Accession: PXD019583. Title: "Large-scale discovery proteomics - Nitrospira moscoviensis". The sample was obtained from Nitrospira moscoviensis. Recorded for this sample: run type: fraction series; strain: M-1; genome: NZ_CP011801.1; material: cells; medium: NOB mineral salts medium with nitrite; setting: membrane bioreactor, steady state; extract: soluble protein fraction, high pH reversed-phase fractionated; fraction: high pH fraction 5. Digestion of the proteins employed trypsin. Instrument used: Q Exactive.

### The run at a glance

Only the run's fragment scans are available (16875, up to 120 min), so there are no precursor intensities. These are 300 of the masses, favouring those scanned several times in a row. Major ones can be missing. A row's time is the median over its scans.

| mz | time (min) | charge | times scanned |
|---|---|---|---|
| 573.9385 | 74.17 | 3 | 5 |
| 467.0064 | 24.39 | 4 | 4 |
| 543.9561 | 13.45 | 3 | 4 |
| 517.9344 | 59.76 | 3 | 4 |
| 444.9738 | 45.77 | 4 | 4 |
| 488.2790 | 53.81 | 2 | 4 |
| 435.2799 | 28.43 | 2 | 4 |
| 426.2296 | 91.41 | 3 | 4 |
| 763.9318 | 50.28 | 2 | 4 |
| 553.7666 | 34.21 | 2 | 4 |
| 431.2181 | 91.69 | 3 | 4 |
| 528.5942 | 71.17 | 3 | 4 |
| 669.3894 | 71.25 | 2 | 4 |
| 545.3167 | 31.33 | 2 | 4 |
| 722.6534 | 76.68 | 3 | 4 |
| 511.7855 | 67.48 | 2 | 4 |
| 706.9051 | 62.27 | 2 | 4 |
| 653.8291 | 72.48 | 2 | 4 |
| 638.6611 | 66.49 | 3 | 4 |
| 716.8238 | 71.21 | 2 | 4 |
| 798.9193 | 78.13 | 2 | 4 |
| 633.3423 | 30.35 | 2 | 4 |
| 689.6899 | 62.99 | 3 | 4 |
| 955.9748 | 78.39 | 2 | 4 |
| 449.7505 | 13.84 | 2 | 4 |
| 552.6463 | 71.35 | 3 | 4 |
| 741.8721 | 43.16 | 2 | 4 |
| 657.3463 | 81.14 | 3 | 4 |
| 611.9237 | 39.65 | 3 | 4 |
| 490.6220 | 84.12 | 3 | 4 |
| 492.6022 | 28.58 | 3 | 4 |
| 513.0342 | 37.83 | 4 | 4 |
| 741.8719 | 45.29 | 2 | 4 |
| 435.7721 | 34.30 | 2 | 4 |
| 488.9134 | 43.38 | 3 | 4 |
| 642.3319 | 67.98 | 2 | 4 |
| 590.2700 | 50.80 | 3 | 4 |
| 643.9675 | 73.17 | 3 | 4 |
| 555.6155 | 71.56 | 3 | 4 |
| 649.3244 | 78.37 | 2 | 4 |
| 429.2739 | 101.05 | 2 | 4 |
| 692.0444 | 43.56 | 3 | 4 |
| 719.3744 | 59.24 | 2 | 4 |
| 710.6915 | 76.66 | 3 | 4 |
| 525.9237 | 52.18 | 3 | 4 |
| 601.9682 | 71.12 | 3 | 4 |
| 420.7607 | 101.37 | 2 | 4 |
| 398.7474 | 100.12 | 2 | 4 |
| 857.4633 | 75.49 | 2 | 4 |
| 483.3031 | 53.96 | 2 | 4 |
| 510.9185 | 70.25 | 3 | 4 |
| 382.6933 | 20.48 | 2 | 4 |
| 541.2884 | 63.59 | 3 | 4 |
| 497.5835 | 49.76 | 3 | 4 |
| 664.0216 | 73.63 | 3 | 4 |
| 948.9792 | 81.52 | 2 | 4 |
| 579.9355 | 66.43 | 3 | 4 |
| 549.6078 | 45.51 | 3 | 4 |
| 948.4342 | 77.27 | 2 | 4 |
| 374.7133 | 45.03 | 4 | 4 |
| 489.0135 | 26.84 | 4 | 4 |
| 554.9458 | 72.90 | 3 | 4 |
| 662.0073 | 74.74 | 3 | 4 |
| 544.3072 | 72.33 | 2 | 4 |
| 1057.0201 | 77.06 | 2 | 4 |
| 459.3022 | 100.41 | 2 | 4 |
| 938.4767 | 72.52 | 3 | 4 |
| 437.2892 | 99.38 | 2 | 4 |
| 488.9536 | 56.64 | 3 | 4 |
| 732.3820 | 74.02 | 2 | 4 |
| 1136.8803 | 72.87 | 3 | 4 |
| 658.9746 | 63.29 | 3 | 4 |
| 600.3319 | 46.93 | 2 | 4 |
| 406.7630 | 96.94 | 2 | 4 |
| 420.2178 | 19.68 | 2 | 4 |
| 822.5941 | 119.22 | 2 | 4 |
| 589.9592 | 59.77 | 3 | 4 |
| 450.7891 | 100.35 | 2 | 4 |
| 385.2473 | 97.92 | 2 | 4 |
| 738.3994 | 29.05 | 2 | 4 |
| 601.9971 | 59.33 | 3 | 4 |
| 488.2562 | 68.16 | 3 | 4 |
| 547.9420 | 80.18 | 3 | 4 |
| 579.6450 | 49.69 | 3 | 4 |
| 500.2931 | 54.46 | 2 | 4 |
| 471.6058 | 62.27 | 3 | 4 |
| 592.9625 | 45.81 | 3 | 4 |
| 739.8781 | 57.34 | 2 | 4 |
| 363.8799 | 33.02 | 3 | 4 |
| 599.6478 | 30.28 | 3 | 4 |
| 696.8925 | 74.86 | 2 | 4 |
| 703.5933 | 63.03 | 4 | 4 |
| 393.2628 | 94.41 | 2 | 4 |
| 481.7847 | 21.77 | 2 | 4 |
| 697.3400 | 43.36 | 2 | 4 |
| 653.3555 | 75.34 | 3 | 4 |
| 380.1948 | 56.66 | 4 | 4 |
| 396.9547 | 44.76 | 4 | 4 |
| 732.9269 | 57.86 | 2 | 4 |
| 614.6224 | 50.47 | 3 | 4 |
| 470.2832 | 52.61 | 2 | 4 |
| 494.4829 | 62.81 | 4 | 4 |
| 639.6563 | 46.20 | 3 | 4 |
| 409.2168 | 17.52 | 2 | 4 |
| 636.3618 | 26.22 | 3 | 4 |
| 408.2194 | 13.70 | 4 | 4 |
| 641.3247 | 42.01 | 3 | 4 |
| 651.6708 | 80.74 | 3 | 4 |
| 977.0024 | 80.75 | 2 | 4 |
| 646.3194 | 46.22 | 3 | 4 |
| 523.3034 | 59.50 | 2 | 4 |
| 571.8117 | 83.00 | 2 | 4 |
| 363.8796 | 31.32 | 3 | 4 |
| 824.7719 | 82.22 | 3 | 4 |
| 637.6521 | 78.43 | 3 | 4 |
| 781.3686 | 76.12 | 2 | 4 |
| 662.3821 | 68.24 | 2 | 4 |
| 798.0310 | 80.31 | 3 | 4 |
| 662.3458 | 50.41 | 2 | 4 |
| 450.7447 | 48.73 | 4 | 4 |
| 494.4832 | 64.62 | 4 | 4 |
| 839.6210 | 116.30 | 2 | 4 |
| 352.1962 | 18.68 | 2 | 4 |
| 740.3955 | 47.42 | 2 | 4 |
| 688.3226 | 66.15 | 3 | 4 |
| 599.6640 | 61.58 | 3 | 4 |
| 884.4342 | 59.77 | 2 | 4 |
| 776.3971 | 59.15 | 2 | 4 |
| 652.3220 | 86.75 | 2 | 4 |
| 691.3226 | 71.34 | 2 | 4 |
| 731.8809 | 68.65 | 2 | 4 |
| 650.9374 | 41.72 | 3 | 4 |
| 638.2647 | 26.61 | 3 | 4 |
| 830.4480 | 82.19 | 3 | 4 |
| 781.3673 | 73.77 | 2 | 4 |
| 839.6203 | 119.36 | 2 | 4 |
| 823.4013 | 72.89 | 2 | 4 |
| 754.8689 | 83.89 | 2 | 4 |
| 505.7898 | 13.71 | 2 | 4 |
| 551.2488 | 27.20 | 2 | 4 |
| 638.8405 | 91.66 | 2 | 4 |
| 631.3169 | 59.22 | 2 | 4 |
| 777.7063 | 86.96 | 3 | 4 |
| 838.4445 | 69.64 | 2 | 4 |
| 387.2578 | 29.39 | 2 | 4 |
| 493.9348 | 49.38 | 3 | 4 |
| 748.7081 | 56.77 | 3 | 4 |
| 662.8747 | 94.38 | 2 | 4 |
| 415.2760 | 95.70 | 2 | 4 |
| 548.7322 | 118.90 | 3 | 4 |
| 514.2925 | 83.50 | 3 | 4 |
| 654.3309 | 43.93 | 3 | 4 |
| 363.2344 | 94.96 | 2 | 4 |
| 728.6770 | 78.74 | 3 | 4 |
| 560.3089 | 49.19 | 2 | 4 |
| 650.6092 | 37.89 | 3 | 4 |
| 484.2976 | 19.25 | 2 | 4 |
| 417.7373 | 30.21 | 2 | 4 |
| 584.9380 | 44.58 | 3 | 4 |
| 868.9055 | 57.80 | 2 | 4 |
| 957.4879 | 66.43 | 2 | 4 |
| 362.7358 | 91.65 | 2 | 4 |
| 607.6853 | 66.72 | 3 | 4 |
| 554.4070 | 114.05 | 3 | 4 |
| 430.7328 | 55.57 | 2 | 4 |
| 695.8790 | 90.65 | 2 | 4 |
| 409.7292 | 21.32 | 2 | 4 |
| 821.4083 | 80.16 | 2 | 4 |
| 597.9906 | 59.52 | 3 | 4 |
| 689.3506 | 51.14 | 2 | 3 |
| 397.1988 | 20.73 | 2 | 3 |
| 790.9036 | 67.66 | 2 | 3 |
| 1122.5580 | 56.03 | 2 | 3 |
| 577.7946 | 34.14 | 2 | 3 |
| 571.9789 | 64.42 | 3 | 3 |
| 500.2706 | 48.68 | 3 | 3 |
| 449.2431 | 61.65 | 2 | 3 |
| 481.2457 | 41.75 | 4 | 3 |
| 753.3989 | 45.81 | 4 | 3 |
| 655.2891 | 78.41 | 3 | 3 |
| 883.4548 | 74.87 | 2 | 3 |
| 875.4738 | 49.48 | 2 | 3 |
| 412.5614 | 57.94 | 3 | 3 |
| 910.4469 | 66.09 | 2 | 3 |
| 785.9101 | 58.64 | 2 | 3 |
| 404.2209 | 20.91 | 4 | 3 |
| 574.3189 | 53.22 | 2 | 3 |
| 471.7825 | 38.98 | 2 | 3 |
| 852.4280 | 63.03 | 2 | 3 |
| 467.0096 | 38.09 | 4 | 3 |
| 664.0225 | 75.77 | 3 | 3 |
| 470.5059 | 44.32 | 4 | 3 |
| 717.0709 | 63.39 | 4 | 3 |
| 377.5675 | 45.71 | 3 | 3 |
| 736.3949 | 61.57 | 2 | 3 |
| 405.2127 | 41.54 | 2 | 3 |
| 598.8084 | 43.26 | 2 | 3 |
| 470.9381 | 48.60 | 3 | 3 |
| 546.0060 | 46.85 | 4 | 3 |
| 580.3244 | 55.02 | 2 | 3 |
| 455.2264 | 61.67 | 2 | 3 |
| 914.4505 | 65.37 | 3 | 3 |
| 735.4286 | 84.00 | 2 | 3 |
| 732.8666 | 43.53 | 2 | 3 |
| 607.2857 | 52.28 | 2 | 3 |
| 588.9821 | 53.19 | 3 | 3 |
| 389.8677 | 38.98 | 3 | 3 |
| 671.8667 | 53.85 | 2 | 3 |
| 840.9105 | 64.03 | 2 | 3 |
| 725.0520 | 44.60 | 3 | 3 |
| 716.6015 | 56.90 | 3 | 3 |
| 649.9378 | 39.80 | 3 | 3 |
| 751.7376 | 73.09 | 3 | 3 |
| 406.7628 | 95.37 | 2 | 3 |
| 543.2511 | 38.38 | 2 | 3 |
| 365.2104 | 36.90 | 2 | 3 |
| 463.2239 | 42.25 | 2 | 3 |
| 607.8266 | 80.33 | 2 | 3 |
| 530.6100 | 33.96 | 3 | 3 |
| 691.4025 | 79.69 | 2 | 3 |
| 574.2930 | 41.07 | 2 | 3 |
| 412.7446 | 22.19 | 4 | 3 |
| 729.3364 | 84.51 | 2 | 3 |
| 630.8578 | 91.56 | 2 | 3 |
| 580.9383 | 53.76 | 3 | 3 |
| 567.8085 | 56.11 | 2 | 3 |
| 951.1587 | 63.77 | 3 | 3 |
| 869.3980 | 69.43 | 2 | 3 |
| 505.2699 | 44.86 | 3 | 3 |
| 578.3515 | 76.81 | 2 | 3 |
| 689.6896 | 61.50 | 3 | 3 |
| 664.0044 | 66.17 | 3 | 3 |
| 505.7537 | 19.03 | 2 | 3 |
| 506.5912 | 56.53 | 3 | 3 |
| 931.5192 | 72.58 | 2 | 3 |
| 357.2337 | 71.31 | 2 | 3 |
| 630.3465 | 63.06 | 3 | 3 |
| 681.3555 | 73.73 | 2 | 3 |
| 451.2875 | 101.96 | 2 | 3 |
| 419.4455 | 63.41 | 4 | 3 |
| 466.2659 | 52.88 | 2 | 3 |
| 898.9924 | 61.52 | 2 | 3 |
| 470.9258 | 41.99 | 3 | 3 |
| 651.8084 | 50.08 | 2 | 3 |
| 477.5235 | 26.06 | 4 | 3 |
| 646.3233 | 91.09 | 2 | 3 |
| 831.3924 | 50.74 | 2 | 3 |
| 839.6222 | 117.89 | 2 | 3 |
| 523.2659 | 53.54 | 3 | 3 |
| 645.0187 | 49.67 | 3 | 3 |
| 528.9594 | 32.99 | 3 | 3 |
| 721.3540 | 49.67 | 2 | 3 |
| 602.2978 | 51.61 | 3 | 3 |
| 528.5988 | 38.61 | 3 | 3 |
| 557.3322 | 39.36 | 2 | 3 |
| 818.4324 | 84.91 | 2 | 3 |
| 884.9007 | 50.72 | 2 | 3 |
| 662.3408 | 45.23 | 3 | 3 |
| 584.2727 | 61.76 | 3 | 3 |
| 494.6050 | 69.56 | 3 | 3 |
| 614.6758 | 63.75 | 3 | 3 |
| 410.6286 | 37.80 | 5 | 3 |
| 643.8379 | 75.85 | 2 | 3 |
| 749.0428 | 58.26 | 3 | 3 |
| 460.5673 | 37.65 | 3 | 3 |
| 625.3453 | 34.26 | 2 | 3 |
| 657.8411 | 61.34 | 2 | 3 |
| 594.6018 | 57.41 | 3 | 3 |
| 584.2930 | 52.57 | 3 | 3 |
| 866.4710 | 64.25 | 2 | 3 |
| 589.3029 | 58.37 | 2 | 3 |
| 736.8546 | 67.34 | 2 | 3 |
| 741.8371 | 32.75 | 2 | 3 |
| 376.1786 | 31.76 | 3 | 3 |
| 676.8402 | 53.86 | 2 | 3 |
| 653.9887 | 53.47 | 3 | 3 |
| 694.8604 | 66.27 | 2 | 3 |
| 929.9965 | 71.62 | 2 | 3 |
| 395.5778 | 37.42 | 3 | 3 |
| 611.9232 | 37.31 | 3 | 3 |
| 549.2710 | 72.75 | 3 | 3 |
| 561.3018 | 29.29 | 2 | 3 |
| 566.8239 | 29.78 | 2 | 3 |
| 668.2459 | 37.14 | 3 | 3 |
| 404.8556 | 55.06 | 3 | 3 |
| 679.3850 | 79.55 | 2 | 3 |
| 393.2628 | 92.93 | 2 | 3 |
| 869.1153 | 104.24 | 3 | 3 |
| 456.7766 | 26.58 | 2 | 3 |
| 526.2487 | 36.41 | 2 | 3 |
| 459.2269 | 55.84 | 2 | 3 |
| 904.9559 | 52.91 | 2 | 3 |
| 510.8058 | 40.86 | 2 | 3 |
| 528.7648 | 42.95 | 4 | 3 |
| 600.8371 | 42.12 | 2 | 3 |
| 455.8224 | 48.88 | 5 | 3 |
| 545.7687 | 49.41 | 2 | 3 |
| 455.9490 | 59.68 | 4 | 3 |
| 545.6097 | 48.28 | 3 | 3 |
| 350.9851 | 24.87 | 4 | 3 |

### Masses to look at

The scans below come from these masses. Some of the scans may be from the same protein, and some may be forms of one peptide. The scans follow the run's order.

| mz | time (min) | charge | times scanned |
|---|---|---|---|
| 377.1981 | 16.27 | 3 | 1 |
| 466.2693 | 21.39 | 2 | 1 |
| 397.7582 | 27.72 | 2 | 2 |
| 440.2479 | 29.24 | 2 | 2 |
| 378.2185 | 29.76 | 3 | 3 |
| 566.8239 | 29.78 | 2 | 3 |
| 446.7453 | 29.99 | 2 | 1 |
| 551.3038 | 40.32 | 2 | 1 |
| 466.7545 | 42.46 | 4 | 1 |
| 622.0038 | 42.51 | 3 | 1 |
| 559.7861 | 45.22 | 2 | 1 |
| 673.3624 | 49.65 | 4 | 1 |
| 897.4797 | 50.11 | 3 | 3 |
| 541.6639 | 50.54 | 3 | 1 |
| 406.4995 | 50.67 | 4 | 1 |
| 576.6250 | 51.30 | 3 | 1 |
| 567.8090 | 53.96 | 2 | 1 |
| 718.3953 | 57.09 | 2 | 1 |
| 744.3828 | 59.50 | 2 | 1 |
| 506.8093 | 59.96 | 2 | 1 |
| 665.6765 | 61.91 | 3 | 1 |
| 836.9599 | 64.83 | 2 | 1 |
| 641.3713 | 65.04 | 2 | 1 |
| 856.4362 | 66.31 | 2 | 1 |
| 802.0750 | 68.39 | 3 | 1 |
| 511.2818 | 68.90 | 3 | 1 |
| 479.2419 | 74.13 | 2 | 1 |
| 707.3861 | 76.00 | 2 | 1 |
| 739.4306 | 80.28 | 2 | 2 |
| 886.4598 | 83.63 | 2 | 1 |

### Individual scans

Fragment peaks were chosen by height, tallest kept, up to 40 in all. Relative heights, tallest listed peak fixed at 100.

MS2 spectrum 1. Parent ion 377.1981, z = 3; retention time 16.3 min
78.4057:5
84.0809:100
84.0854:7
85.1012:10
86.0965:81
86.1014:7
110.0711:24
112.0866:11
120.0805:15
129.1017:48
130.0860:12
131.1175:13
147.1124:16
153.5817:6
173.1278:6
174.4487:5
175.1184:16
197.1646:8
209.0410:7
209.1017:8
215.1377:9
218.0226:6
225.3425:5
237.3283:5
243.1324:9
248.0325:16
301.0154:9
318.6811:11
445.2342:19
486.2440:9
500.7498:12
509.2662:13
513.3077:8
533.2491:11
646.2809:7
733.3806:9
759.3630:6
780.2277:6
Likeliest peptide: KLEIC[Carbamidomethyl]HAMK
Reliability: 99%
Interpreted peaks: 84.0809 K-NH3 immonium, 86.0965 L/I immonium, 110.0711 H immonium, 129.1017 y1-H2O, 130.0860 y1-NH3, 147.1124 y1, 486.2440 y4, 646.2809 y5, 759.3630 y6

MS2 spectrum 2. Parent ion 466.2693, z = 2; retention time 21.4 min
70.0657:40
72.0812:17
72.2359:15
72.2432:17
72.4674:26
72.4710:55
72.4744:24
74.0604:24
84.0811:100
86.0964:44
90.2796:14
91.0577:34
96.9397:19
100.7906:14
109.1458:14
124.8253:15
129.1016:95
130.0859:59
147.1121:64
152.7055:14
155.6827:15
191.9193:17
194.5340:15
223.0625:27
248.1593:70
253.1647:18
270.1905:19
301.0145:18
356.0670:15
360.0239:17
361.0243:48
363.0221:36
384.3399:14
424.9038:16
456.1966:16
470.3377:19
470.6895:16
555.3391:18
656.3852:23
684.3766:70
Likeliest peptide: IRVWETK
Reliability: 95%
Interpreted peaks: 72.0812 V immonium, 74.0604 T immonium, 84.0811 K-NH3 immonium, 86.0964 L/I immonium, 129.1016 y1-H2O, 130.0859 y1-NH3, 147.1121 y1, 248.1593 y2, 253.1647 b2-NH3, 270.1905 b2, 555.3391 b4, 656.3852 a5, 684.3766 b5

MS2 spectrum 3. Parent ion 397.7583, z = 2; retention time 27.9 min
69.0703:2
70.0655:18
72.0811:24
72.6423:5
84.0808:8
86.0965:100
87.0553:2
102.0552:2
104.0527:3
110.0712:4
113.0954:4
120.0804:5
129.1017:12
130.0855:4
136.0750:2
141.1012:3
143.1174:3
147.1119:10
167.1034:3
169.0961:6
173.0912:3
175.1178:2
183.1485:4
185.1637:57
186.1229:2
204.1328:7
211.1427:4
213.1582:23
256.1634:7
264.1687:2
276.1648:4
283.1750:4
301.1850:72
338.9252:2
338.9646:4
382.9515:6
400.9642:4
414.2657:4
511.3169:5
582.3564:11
Likeliest peptide: IVAPLPGK
Reliability: 99%
Interpreted peaks: 70.0655 P immonium, 72.0811 V immonium, 84.0808 K-NH3 immonium, 86.0965 L/I immonium, 129.1017 y1-H2O, 130.0855 y1-NH3, 141.1012 internal-AP-CO, 147.1119 y1, 169.0961 internal-AP, 183.1485 internal-PL-CO, 185.1637 a2, 186.1229 y2-H2O, 204.1328 y2, 211.1427 internal-PL, 213.1582 b2, 256.1634 y5^2, 283.1750 y3-H2O, 301.1850 y3, 414.2657 y4, 511.3169 y5, 582.3564 y6

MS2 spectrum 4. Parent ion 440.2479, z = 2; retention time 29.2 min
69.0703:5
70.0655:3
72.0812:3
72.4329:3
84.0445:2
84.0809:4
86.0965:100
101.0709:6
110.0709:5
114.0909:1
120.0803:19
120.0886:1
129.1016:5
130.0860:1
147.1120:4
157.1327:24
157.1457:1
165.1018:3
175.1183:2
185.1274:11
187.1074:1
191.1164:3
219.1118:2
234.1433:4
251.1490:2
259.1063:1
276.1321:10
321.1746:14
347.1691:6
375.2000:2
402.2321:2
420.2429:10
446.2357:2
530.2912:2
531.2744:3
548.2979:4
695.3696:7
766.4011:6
Likeliest peptide: IAFQVSSK
Reliability: 99%
Interpreted peaks: 72.0812 V immonium, 84.0445 Q-NH3 immonium, 84.0809 K-NH3 immonium, 86.0965 L/I immonium, 101.0709 Q immonium, 120.0803 F immonium, 129.1016 y1-H2O, 130.0860 y1-NH3, 147.1120 y1, 157.1327 a2, 185.1274 b2, 187.1074 internal-VS, 191.1164 internal-AF-CO, 219.1118 internal-AF, 234.1433 y2, 276.1321 internal-FQ, 321.1746 y3, 347.1691 internal-AFQ, 375.2000 internal-FQV, 402.2321 y4-H2O, 420.2429 y4, 446.2357 internal-AFQV, 530.2912 y5-H2O, 531.2744 y5-NH3, 548.2979 y5, 695.3696 y6, 766.4011 y7

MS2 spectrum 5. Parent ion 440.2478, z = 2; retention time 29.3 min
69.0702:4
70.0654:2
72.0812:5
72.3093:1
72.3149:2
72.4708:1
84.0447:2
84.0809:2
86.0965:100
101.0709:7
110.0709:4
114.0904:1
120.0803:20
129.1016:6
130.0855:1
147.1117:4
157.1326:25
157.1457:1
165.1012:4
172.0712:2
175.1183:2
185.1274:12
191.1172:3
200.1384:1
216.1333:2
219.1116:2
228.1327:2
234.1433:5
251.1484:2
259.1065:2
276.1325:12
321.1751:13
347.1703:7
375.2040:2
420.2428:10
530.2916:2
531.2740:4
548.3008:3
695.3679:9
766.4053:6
The same precursor as scan 4 and at about the same time. Recurring here: scan 4's b2, y1, y2, y3, y4, y5, y6 and y7.
Likeliest peptide: IAFQVSSK
Reliability: 99%
Interpreted peaks: 72.0812 V immonium, 84.0447 Q-NH3 immonium, 84.0809 K-NH3 immonium, 86.0965 L/I immonium, 101.0709 Q immonium, 120.0803 F immonium, 129.1016 y1-H2O, 130.0855 y1-NH3, 147.1117 y1, 157.1326 a2, 185.1274 b2, 191.1172 internal-AF-CO, 200.1384 internal-QV-CO, 216.1333 y2-H2O, 219.1116 internal-AF, 228.1327 internal-QV, 234.1433 y2, 276.1325 internal-FQ, 321.1751 y3, 347.1703 internal-AFQ, 420.2428 y4, 530.2916 y5-H2O, 531.2740 y5-NH3, 548.3008 y5, 695.3679 y6, 766.4053 y7

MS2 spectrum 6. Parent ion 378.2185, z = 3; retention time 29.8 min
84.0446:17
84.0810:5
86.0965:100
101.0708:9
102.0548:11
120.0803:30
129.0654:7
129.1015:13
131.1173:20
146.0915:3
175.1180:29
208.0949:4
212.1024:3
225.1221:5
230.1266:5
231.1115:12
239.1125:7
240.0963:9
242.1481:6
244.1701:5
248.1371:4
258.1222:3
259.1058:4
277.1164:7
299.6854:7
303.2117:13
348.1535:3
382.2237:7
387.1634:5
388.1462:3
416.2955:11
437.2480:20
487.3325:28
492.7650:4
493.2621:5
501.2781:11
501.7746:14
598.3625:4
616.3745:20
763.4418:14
Likeliest peptide: LQQFEALKR
Reliability: 99%
Interpreted peaks: 84.0446 E-H2O immonium, 84.0810 K-NH3 immonium, 86.0965 L/I immonium, 101.0708 Q immonium, 102.0548 E immonium, 120.0803 F immonium, 175.1180 y1, 225.1221 b2-NH3, 242.1481 b2, 244.1701 y4^2, 259.1058 internal-FE-H2O, 277.1164 internal-FE, 299.6854 y5-H2O^2, 303.2117 y2, 348.1535 internal-FEA, 382.2237 y6^2, 416.2955 y3, 437.2480 y7-H2O^2, 487.3325 y4, 501.2781 y8-H2O^2, 501.7746 y8-NH3^2, 598.3625 y5-H2O, 616.3745 y5, 763.4418 y6

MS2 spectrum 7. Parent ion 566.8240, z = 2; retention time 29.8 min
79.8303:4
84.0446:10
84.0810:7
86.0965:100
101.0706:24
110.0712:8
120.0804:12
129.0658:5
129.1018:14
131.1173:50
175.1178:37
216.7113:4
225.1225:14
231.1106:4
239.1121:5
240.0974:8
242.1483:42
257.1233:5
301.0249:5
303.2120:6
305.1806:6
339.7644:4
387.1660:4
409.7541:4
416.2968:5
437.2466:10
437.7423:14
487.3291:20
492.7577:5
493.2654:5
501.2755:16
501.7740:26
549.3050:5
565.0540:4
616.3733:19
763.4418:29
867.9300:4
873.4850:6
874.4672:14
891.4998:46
Same neutral mass as scan 6, at another charge and at about the same time. Recurring here: that scan's b2, y1, y2, y3, y4, y5 and y6.
Likeliest peptide: LQQFEALKR
Reliability: 99%
Interpreted peaks: 84.0446 E-H2O immonium, 84.0810 K-NH3 immonium, 86.0965 L/I immonium, 101.0706 Q immonium, 120.0804 F immonium, 175.1178 y1, 225.1225 b2-NH3, 242.1483 b2, 257.1233 internal-QQ, 303.2120 y2, 416.2968 y3, 437.2466 y7-H2O^2, 437.7423 y7-NH3^2, 487.3291 y4, 501.2755 y8-H2O^2, 501.7740 y8-NH3^2, 616.3733 y5, 763.4418 y6, 873.4850 y7-H2O, 874.4672 y7-NH3, 891.4998 y7

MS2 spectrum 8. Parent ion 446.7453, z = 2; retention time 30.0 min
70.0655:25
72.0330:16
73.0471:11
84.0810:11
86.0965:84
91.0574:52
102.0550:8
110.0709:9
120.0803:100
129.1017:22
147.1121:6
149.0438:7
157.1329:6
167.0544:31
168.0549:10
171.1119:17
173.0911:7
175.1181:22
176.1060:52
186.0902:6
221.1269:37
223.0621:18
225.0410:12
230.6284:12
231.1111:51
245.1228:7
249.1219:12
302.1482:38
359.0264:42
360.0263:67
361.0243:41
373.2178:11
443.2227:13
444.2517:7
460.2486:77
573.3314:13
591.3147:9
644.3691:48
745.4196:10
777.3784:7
Likeliest peptide: FTALPTSR
Reliability: 99%
Interpreted peaks: 70.0655 P immonium, 86.0965 L/I immonium, 120.0803 F immonium, 173.0911 internal-TA, 175.1181 y1, 221.1269 a2, 230.6284 y4^2, 231.1111 b2-H2O, 245.1228 y2-NH3, 249.1219 b2, 302.1482 b3-H2O, 443.2227 y4-NH3, 460.2486 y4, 573.3314 y5, 644.3691 y6, 745.4196 y7

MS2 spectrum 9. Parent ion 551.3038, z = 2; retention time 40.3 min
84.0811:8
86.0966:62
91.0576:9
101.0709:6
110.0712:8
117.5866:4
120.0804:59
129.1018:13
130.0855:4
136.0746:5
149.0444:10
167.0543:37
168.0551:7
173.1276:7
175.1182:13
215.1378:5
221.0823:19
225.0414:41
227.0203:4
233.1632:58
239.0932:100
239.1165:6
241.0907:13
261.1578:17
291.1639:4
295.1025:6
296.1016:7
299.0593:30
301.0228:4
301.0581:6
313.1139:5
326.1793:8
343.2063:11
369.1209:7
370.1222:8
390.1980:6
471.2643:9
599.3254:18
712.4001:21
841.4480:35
Likeliest peptide: FIEIQQPAR
Reliability: 99%
Interpreted peaks: 86.0966 L/I immonium, 101.0709 Q immonium, 120.0804 F immonium, 175.1182 y1, 233.1632 a2, 261.1578 b2, 326.1793 y3-NH3, 343.2063 y3, 390.1980 b3, 471.2643 y4, 599.3254 y5, 712.4001 y6, 841.4480 y7

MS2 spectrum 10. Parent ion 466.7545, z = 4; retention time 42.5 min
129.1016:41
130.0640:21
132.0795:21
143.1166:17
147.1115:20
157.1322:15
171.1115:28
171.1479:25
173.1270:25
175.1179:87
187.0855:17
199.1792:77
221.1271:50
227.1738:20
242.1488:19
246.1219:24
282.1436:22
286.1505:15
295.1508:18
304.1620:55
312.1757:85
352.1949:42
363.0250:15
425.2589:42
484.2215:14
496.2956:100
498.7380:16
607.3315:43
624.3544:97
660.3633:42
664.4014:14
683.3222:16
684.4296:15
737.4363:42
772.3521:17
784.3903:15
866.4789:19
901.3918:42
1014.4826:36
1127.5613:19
Likeliest peptide: LLDRPTGSGTELQALHR
Reliability: 99%
Interpreted peaks: 175.1179 y1, 199.1792 a2, 227.1738 b2, 242.1488 internal-LQ, 295.1508 y2-NH3, 312.1757 y2, 425.2589 y3, 496.2956 y4, 607.3315 y5-NH3, 624.3544 y5, 737.4363 y6, 866.4789 y7, 1127.5613 b11

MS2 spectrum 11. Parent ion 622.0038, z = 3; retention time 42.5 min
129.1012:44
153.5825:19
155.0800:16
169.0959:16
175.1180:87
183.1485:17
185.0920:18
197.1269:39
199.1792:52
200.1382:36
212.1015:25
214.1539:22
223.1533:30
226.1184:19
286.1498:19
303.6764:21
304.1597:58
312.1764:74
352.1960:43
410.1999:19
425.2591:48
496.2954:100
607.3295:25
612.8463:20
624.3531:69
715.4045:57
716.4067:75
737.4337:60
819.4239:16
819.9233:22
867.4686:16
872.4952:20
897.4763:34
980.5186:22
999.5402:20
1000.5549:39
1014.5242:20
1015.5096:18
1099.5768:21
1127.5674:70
The same neutral mass as scan 10, at another charge and at about the same time. The peaks in common include scan 10's b11, y1, y2, y3, y4, y5 and y6.
Likeliest peptide: LLDRPTGSGTELQALHR
Reliability: 99%
Interpreted peaks: 175.1180 y1, 199.1792 a2, 312.1764 y2, 425.2591 y3, 496.2954 y4, 607.3295 y5-NH3, 624.3531 y5, 737.4337 y6, 819.4239 y15^2, 819.9233 y15^2 isotope, 897.4763 b9, 980.5186 b10-H2O, 1127.5674 b11

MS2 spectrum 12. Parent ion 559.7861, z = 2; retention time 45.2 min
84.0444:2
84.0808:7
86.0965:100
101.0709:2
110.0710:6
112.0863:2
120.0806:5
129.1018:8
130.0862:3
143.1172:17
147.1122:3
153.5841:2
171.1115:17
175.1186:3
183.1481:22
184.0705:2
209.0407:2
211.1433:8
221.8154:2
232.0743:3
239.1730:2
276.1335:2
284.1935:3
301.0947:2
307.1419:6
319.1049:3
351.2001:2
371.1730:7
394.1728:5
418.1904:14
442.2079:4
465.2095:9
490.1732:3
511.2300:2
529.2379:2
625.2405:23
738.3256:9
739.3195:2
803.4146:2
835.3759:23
Likeliest peptide: GLIPIC[Carbamidomethyl]ASC[Carbamidomethyl]K
Reliability: 99%
Interpreted peaks: 84.0808 K-NH3 immonium, 86.0965 L/I immonium, 129.1018 y1-H2O, 130.0862 y1-NH3, 143.1172 a2, 147.1122 y1, 171.1115 b2, 183.1481 internal-IP-CO, 211.1433 internal-IP, 232.0743 internal-C[Carbamidomethyl]A, 284.1935 b3, 301.0947 internal-C[Carbamidomethyl]AS-H2O, 307.1419 y2, 319.1049 internal-C[Carbamidomethyl]AS, 371.1730 internal-PIC[Carbamidomethyl], 394.1728 y3, 418.1904 y7^2, 442.2079 internal-PIC[Carbamidomethyl]A, 465.2095 y4, 529.2379 internal-PIC[Carbamidomethyl]AS, 625.2405 y5, 738.3256 y6, 835.3759 y7

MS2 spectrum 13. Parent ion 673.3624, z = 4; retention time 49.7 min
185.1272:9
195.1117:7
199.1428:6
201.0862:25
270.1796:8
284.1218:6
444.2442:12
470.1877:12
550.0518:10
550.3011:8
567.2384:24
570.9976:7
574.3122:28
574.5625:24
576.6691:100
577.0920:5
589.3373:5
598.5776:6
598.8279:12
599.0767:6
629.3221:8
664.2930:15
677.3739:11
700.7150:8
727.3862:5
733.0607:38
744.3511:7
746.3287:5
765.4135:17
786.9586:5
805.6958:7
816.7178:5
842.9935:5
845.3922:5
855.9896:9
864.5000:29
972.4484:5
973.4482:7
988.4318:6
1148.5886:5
Likeliest peptide: AEVPPPADADPSPLRPLAPAATPQRR
Reliability: 60%
Interpreted peaks: 185.1272 internal-LA, 195.1117 internal-PP, 201.0862 b2, 284.1218 internal-PAD, 470.1877 internal-PADAD, 567.2384 internal-PPADAD, 576.6691 y16^3, 589.3373 y11^2, 598.5776 y23^4, 598.8279 y23^4 isotope, 599.0767 y23^4 2nd isotope, 700.7150 y20^3, 733.0607 y21^3, 765.4135 y22^3, 855.9896 y16-NH3^2, 864.5000 y16^2

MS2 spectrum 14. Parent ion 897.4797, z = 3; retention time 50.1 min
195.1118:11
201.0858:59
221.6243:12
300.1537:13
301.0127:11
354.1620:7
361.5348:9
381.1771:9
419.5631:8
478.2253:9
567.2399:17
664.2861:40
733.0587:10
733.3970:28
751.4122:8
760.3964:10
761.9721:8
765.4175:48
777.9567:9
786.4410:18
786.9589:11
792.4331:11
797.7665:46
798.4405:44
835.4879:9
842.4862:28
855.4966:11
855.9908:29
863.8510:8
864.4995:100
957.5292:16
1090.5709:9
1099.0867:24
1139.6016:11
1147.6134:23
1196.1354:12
Likeliest peptide: AEVPPPADADPSPLRPLAPAATPQRR
Reliability: 60%
Interpreted peaks: 195.1118 internal-PP, 201.0858 b2, 300.1537 b3, 381.1771 internal-PPAD, 478.2253 internal-PPPAD, 567.2399 internal-PPADAD, 797.7665 y23^3, 855.4966 y16-H2O^2, 855.9908 y16-NH3^2, 864.4995 y16^2, 957.5292 y18^2, 1090.5709 y21-NH3^2, 1099.0867 y21^2, 1147.6134 y22^2, 1196.1354 y23^2

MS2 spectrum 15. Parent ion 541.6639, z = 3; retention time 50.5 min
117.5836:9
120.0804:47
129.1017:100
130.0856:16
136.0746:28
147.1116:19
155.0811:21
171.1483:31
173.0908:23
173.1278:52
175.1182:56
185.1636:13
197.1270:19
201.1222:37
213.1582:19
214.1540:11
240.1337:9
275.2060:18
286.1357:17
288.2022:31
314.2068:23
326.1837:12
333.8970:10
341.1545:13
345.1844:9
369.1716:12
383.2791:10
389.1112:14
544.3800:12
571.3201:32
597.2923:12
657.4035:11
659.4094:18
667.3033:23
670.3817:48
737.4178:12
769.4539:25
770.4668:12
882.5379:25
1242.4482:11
Likeliest peptide: QILKPGDVIDVAVKK
Reliability: 90%
Interpreted peaks: 129.1017 y1-H2O, 130.0856 y1-NH3, 147.1116 y1, 214.1540 a2, 275.2060 y2, 544.3800 y5, 659.4094 y6
Likely co-fragmented peptide: TVIVVGPELR [z=2] - 175.1182 y1, 201.1222 b2, 288.2022 y2, 314.2068 b3, 571.3201 y5, 769.4539 y7, 882.5379 y8

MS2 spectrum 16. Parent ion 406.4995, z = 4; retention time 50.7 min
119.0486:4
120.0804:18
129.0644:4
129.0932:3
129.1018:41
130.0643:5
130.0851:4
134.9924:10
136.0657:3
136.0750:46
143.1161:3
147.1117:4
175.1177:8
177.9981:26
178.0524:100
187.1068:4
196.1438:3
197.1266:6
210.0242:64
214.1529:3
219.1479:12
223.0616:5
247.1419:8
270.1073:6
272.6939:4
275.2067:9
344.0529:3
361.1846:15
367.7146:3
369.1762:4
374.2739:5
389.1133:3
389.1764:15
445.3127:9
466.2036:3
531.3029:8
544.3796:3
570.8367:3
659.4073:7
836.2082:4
Same neutral mass as scan 15, at another charge and at about the same time. The peaks in common include scan 15's y1, y2, y5 and y6.
Likeliest peptide: QILKPGDVIDVAVKK
Reliability: 90%
Interpreted peaks: 129.1018 y1-H2O, 130.0851 y1-NH3, 147.1117 y1, 214.1529 a2, 272.6939 y5^2, 275.2067 y2, 367.7146 b7-H2O^2, 374.2739 y3, 445.3127 y4, 531.3029 b10-H2O^2, 544.3796 y5, 570.8367 y11^2, 659.4073 y6

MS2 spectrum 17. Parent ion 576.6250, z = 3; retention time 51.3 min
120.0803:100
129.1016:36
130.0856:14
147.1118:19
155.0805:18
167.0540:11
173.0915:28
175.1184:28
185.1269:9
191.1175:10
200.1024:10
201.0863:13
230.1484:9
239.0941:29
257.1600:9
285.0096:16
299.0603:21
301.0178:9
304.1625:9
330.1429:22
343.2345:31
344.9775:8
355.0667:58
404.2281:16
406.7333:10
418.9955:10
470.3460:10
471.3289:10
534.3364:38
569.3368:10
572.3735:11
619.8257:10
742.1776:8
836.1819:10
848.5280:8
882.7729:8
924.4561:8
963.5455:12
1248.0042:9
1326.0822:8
Likeliest peptide: EAFAAGAM[Oxidation]DYITKPVK
Reliability: 99%
Interpreted peaks: 120.0803 F immonium, 129.1016 y1-H2O, 130.0856 y1-NH3, 147.1118 y1, 173.0915 a2, 200.1024 internal-AAG, 201.0863 b2, 330.1429 b3-H2O, 343.2345 y3, 471.3289 y4, 572.3735 y5, 619.8257 y11^2, 848.5280 y7, 963.5455 y8

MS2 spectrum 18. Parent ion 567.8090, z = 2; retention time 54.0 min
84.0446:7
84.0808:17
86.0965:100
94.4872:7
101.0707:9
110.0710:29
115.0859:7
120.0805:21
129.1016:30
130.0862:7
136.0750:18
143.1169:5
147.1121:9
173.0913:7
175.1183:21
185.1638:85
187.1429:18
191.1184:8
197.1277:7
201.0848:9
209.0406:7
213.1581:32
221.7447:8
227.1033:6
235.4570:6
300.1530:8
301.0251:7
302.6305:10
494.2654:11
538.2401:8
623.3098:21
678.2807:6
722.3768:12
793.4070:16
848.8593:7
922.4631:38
Likeliest peptide: LVEAVETAFR
Reliability: 99%
Interpreted peaks: 84.0446 E-H2O immonium, 86.0965 L/I immonium, 120.0805 F immonium, 173.0913 internal-TA, 175.1183 y1, 185.1638 a2, 201.0848 internal-EA, 213.1581 b2, 300.1530 internal-VEA, 494.2654 y4, 623.3098 y5, 722.3768 y6, 793.4070 y7, 922.4631 y8

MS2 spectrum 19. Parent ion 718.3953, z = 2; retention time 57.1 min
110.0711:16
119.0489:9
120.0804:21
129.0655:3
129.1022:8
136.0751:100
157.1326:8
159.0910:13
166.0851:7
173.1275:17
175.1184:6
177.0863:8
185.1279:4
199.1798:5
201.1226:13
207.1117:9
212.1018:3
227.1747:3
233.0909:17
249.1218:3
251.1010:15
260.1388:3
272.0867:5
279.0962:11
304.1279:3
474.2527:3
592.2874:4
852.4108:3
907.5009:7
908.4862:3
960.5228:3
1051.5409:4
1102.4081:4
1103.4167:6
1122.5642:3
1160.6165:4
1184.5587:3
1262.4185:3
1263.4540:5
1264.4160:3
Likeliest peptide: SILAGRPPDPVGVSA
Reliability: 90%
Interpreted peaks: 173.1275 a2, 177.0863 y2, 201.1226 b2, 907.5009 b9, 1051.5409 y11

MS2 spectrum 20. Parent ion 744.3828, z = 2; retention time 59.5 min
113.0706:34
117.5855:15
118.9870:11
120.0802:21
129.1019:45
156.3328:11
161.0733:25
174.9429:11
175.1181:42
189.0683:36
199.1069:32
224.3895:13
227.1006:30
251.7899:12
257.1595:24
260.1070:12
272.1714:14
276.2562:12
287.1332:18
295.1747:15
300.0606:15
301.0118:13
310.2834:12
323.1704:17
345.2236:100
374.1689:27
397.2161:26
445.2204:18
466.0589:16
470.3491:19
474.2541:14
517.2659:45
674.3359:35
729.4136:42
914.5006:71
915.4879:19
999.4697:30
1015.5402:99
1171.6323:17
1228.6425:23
Likeliest peptide: GMAGGVTGQLVGDGLR
Reliability: 99%
Interpreted peaks: 161.0733 a2, 175.1181 y1, 189.0683 b2, 260.1070 b3, 287.1332 internal-TGQ, 345.2236 y3, 517.2659 y5, 729.4136 y7, 914.5006 y9, 1015.5402 y10, 1171.6323 y12, 1228.6425 y13

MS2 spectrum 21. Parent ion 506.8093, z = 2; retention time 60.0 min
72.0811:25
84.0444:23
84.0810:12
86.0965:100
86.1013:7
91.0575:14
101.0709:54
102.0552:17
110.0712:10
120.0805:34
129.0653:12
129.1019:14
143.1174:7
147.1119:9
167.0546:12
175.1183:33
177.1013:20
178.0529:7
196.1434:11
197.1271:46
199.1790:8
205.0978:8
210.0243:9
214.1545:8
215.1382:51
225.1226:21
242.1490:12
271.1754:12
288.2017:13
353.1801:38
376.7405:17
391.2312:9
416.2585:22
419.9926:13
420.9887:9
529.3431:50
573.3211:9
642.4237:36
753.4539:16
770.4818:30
Likeliest peptide: EIQILQLR
Reliability: 99%
Interpreted peaks: 84.0444 E-H2O immonium, 86.0965 L/I immonium, 101.0709 Q immonium, 102.0552 a1, 175.1183 y1, 214.1545 internal-IQ-CO, 215.1382 a2, 225.1226 b2-H2O, 242.1490 internal-IQ, 271.1754 y2-NH3, 288.2017 y2, 353.1801 b3-H2O, 416.2585 y3, 529.3431 y4, 642.4237 y5, 753.4539 y6-NH3, 770.4818 y6

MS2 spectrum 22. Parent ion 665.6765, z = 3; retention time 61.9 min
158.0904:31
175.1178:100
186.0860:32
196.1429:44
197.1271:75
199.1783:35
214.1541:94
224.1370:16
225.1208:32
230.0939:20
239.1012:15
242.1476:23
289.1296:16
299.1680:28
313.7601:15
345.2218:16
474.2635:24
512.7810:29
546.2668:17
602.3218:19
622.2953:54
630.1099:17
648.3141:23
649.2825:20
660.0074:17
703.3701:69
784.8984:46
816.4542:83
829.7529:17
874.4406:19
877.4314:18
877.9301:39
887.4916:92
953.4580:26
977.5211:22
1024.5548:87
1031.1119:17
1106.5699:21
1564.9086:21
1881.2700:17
Likeliest peptide: QIGQGSEGTIHALTQGLER
Reliability: 99%
Interpreted peaks: 158.0904 y1-NH3, 175.1178 y1, 186.0860 internal-GQ, 214.1541 a2, 224.1370 b2-H2O, 225.1208 b2-NH3, 242.1476 b2, 299.1680 b3, 474.2635 y4, 512.7810 y9^2, 602.3218 y5, 660.0074 precursor-NH3^3, 703.3701 y6, 784.8984 y15^2, 816.4542 y7, 877.4314 y17^2, 887.4916 y8, 953.4580 b10-H2O, 1024.5548 y9

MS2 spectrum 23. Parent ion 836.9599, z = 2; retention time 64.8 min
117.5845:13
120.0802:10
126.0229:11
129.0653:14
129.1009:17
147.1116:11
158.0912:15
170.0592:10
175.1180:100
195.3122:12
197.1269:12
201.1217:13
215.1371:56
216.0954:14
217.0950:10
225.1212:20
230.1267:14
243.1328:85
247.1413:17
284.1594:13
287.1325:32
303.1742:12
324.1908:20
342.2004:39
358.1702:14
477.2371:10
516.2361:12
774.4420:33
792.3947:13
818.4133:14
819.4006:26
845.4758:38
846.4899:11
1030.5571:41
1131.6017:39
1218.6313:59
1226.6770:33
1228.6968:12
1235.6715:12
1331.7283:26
Likeliest peptide: ELVLSTGQASASLIQR
Reliability: 99%
Interpreted peaks: 158.0912 y1-NH3, 175.1180 y1, 201.1217 internal-LS, 215.1371 a2, 225.1212 b2-H2O, 243.1328 b2, 287.1325 internal-TGQ, 303.1742 y2, 324.1908 b3-H2O, 342.2004 b3, 358.1702 internal-TGQA, 774.4420 y7, 845.4758 y8, 1030.5571 y10, 1131.6017 y11, 1218.6313 y12, 1331.7283 y13

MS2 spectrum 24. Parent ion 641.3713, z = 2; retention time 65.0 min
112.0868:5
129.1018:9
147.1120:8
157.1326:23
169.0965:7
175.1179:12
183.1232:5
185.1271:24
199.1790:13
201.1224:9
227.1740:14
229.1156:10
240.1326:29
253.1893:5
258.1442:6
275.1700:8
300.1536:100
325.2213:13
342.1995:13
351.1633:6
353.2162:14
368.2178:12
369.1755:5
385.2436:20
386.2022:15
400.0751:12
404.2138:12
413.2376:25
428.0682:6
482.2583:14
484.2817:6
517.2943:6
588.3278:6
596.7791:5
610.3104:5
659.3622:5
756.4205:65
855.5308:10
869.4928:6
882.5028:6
Likeliest peptide: LADLLPAAIEQK
Reliability: 99%
Interpreted peaks: 129.1018 y1-H2O, 147.1120 y1, 157.1326 a2, 169.0965 internal-PA, 185.1271 b2, 199.1790 internal-LL-CO, 201.1224 internal-DL-CO, 227.1740 internal-LL, 229.1156 internal-DL, 240.1326 internal-PAA, 258.1442 y2-NH3, 275.1700 y2, 300.1536 b3, 342.1995 internal-DLL, 353.2162 internal-LPAA, 385.2436 a4, 386.2022 y3-H2O, 404.2138 y3, 413.2376 b4, 482.2583 internal-PAAIE, 517.2943 y4, 588.3278 y5, 659.3622 y6, 756.4205 y7

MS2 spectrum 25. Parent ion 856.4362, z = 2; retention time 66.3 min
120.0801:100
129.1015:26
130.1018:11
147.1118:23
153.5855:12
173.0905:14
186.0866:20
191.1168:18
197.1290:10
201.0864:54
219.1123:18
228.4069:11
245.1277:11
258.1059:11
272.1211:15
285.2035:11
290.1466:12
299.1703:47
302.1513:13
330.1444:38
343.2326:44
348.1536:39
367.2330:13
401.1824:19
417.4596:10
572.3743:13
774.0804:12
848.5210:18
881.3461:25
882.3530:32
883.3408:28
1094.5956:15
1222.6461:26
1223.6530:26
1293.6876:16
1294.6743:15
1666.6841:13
Relative to scan 17, this peptide measures about 16.00 Da lighter. Recurring here: scan 17's b2, y1, y3, y5 and y7.
Likeliest peptide: EAFAAGAMDYITKPVK
Reliability: 99%
Interpreted peaks: 120.0801 F immonium, 129.1015 y1-H2O, 147.1118 y1, 173.0905 a2, 191.1168 internal-AF-CO, 197.1290 internal-PV, 201.0864 b2, 219.1123 internal-AF, 290.1466 internal-AFA, 330.1444 b3-H2O, 343.2326 y3, 348.1536 b3, 401.1824 b4-H2O, 572.3743 y5, 848.5210 y7, 1094.5956 y9, 1222.6461 y11, 1223.6530 y11 isotope, 1293.6876 y12

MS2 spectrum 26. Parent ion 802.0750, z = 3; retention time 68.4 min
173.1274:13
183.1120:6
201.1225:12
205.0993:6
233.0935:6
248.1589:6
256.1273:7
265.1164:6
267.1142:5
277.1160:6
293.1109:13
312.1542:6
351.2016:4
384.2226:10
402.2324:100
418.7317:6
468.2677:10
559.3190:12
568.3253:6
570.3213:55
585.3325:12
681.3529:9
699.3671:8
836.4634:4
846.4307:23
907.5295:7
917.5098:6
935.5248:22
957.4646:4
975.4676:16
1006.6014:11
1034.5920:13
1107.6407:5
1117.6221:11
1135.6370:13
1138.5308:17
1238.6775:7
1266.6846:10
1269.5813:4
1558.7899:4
Likeliest peptide: VTEVRPGPVVTMYEFEPAPGTK
Reliability: 99%
Interpreted peaks: 173.1274 a2, 183.1120 b2-H2O, 201.1225 b2, 205.0993 internal-TM-CO, 233.0935 internal-TM, 248.1589 y2, 256.1273 internal-PGT, 265.1164 internal-YE-CO, 277.1160 internal-EF, 293.1109 internal-YE, 312.1542 b3-H2O, 351.2016 internal-PGPV, 384.2226 y4-H2O, 402.2324 y4, 418.7317 b8^2, 468.2677 b9^2, 559.3190 b11-H2O^2, 568.3253 b11^2, 570.3213 y6, 585.3325 b5, 681.3529 y7-H2O, 699.3671 y7, 836.4634 b8, 846.4307 y8, 907.5295 a9, 917.5098 b9-H2O, 935.5248 b9, 957.4646 y9-H2O, 975.4676 y9, 1006.6014 a10, 1034.5920 b10, 1107.6407 a11, 1117.6221 b11-H2O, 1135.6370 b11, 1138.5308 y10, 1238.6775 a12, 1266.6846 b12, 1269.5813 y11, 1558.7899 b14

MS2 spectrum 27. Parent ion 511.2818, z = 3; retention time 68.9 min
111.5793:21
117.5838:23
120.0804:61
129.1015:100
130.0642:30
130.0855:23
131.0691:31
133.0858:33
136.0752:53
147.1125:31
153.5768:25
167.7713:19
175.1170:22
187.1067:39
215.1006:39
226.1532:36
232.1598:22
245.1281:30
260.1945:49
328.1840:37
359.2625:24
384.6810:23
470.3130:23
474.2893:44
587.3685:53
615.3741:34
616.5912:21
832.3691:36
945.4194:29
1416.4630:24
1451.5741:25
Likeliest peptide: KPFQSEDLLDVIK
Reliability: 99%
Interpreted peaks: 120.0804 F immonium, 129.1015 y1-H2O, 130.0855 y1-NH3, 147.1125 y1, 226.1532 b2, 260.1945 y2, 328.1840 internal-LDV, 359.2625 y3, 474.2893 y4, 587.3685 y5, 832.3691 b7

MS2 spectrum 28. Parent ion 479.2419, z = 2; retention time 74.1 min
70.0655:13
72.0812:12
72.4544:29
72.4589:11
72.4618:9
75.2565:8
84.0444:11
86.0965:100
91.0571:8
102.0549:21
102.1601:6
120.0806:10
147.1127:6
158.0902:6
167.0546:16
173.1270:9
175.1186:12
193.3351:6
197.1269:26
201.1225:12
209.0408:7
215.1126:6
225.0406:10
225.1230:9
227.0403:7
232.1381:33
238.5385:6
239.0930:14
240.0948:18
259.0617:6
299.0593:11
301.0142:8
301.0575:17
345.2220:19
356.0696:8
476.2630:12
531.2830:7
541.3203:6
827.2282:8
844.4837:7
Likeliest peptide: [Gln->pyro-Glu]-QLEQMLGR
Reliability: 99%
Interpreted peaks: 84.0444 a1, 86.0965 L/I immonium, 102.0549 E immonium, 158.0902 y1-NH3, 175.1186 y1, 197.1269 a2, 215.1126 y2-NH3, 225.1230 b2, 232.1381 y2, 345.2220 y3, 476.2630 y4

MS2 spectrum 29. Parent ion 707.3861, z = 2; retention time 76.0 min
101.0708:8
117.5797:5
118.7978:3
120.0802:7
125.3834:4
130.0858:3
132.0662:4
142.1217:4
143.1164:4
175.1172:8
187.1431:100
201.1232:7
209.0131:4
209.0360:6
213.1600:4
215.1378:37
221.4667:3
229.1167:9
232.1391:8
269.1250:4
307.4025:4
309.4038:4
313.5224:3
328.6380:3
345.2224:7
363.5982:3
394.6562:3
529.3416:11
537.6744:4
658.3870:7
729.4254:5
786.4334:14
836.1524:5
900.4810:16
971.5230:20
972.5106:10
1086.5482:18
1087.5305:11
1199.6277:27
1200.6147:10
Likeliest peptide: TILDANGAEALLGR
Reliability: 99%
Interpreted peaks: 175.1172 y1, 187.1431 a2, 201.1232 internal-LD-CO, 215.1378 b2, 229.1167 internal-LD, 232.1391 y2, 345.2224 y3, 529.3416 y5, 658.3870 y6, 729.4254 y7, 786.4334 y8, 900.4810 y9, 971.5230 y10, 1086.5482 y11, 1199.6277 y12

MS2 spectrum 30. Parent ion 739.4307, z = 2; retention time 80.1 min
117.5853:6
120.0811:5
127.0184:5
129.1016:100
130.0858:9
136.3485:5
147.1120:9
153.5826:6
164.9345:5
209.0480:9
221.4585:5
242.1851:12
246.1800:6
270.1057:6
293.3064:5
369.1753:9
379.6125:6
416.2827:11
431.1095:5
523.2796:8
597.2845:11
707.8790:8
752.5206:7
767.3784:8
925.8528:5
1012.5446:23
Likeliest peptide: [Gln->pyro-Glu]-QILKPGDVIDVAVK
Reliability: 60%
Interpreted peaks: 129.1016 y1-H2O, 130.0858 y1-NH3, 147.1120 y1, 246.1800 y2, 416.2827 y4, 523.2796 b10-NH3^2

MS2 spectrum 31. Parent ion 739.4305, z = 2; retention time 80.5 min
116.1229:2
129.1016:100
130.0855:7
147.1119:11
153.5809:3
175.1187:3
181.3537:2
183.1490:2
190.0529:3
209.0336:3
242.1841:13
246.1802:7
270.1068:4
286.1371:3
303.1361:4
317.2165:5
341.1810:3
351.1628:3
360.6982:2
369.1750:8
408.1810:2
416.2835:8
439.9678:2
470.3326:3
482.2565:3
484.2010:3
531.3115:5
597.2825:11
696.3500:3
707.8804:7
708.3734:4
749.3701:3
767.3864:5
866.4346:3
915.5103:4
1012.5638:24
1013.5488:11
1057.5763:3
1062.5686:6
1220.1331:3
Likeliest peptide: [Gln->pyro-Glu]-QILKPGDVIDVAVK
Reliability: 99%
Interpreted peaks: 129.1016 y1-H2O, 130.0855 y1-NH3, 147.1119 y1, 246.1802 y2, 270.1068 internal-PGD, 286.1371 internal-DVA, 317.2165 y3, 369.1750 internal-PGDV, 416.2835 y4, 482.2565 internal-PGDVI, 531.3115 y5, 597.2825 internal-PGDVID, 915.5103 y9, 1012.5638 y10, 1062.5686 b10

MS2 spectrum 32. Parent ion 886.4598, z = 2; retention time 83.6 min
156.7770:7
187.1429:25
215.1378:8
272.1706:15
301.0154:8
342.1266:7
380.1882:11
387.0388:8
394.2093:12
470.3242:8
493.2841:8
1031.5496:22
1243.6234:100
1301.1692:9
Likeliest peptide: TIGGTVPDEVAAFEIPR
Reliability: 90%
Interpreted peaks: 187.1429 a2, 215.1378 b2, 272.1706 y2, 342.1266 internal-PDE, 1031.5496 y9, 1243.6234 y11

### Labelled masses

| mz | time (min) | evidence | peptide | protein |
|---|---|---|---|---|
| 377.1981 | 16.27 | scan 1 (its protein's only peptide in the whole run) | KLEIC[Carbamidomethyl]HAMK | Uncharacterized protein (A0A0K2GCD0) (rests on one peptide) |
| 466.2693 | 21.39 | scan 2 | IRVWETK | kdsB |
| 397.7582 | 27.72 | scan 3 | IVAPLPGK | ftsK |
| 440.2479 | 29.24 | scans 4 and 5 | IAFQVSSK | ftsK |
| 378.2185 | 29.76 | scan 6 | LQQFEALKR | kdsB |
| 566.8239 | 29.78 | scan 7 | LQQFEALKR | kdsB |
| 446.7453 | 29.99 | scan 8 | FTALPTSR | kdsB |
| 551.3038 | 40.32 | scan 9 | FIEIQQPAR | mrcA |
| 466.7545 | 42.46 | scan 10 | LLDRPTGSGTELQALHR | lon |
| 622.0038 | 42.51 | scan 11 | LLDRPTGSGTELQALHR | lon |
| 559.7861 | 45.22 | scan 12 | GLIPIC[Carbamidomethyl]ASC[Carbamidomethyl]K | Response regulator (A0A0K2G9E1) |
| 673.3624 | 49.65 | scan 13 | AEVPPPADADPSPLRPLAPAATPQRR (uncertain) | proS, if the peptide is right |
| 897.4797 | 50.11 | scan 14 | AEVPPPADADPSPLRPLAPAATPQRR (uncertain) | proS, if the peptide is right |
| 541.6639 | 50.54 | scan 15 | QILKPGDVIDVAVKK | mrcA |
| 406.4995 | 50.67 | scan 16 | QILKPGDVIDVAVKK | mrcA |
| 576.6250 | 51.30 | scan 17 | EAFAAGAM[Oxidation]DYITKPVK | Response regulator (A0A0K2G9E1) |
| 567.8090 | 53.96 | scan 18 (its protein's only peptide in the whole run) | LVEAVETAFR | uvrA (rests on one peptide) |
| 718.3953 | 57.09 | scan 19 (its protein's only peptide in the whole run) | SILAGRPPDPVGVSA | Putative Wzy family polymerase, exosortase system type 1 associated (A0A0K2GFN4) (rests on one peptide) |
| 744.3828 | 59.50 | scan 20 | GMAGGVTGQLVGDGLR | ftsK |
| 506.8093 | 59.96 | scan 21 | EIQILQLR | lon |
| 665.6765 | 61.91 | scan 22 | QIGQGSEGTIHALTQGLER | lon |
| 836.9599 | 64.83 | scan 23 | ELVLSTGQASASLIQR | ftsK |
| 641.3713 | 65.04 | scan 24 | LADLLPAAIEQK | Putative Response regulator, CheY like (Modular protein) (A0A0K2GE55) |
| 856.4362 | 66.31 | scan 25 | EAFAAGAMDYITKPVK | Response regulator (A0A0K2G9E1) |
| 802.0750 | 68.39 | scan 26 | VTEVRPGPVVTMYEFEPAPGTK | ftsK |
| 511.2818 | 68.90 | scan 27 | KPFQSEDLLDVIK | Putative Response regulator, CheY like (Modular protein) (A0A0K2GE55) |
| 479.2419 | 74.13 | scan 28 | [Gln->pyro-Glu]-QLEQMLGR | lon |
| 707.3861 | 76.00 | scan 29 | TILDANGAEALLGR | ftsK |
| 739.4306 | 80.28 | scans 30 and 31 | [Gln->pyro-Glu]-QILKPGDVIDVAVK | mrcA |
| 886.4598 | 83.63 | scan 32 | TIGGTVPDEVAAFEIPR | waaE |

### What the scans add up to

- Scans 2, 6, 7 and 8: 3 peptides of 3-deoxy-manno-octulosonate cytidylyltransferase (kdsB, A0A0K2GFS3). These scans cover residues 196-203, 222-228 and 247-255 of its 266 residues.
- Scans 3, 4, 5, 20, 23, 26 and 29: 6 peptides of DNA translocase FtsK 2 (ftsK, A0A0K2G7I9). These scans cover residues 145-160, 338-359, 381-388, 656-663, 668-681 and 749-764 of its 809 residues.
- Scans 9, 15, 16 and 31: 3 peptides of Penicillin-binding protein 1A (mrcA, A0A0K2GID9). These scans cover residues 7-15 and 415-429 of its 800 residues. Scan 30 may belong here too.
- Scans 10, 11, 21, 22 and 28: 4 peptides of Lon protease (lon, A0A0K2GCP9). These scans cover residues 79-97, 116-132, 204-211 and 545-552 of its 794 residues.
- Scans 12, 17 and 25: 2 peptides of Response regulator (NITMOv2_1124, A0A0K2G9E1). These scans cover residues 98-113 and 160-169 of its 212 residues.
- Scans 24 and 27: 2 peptides of Putative Response regulator, CheY like (Modular protein) (NITMOv2_2469, A0A0K2GE55). These scans cover residues 105-117 and 209-220 of its 382 residues.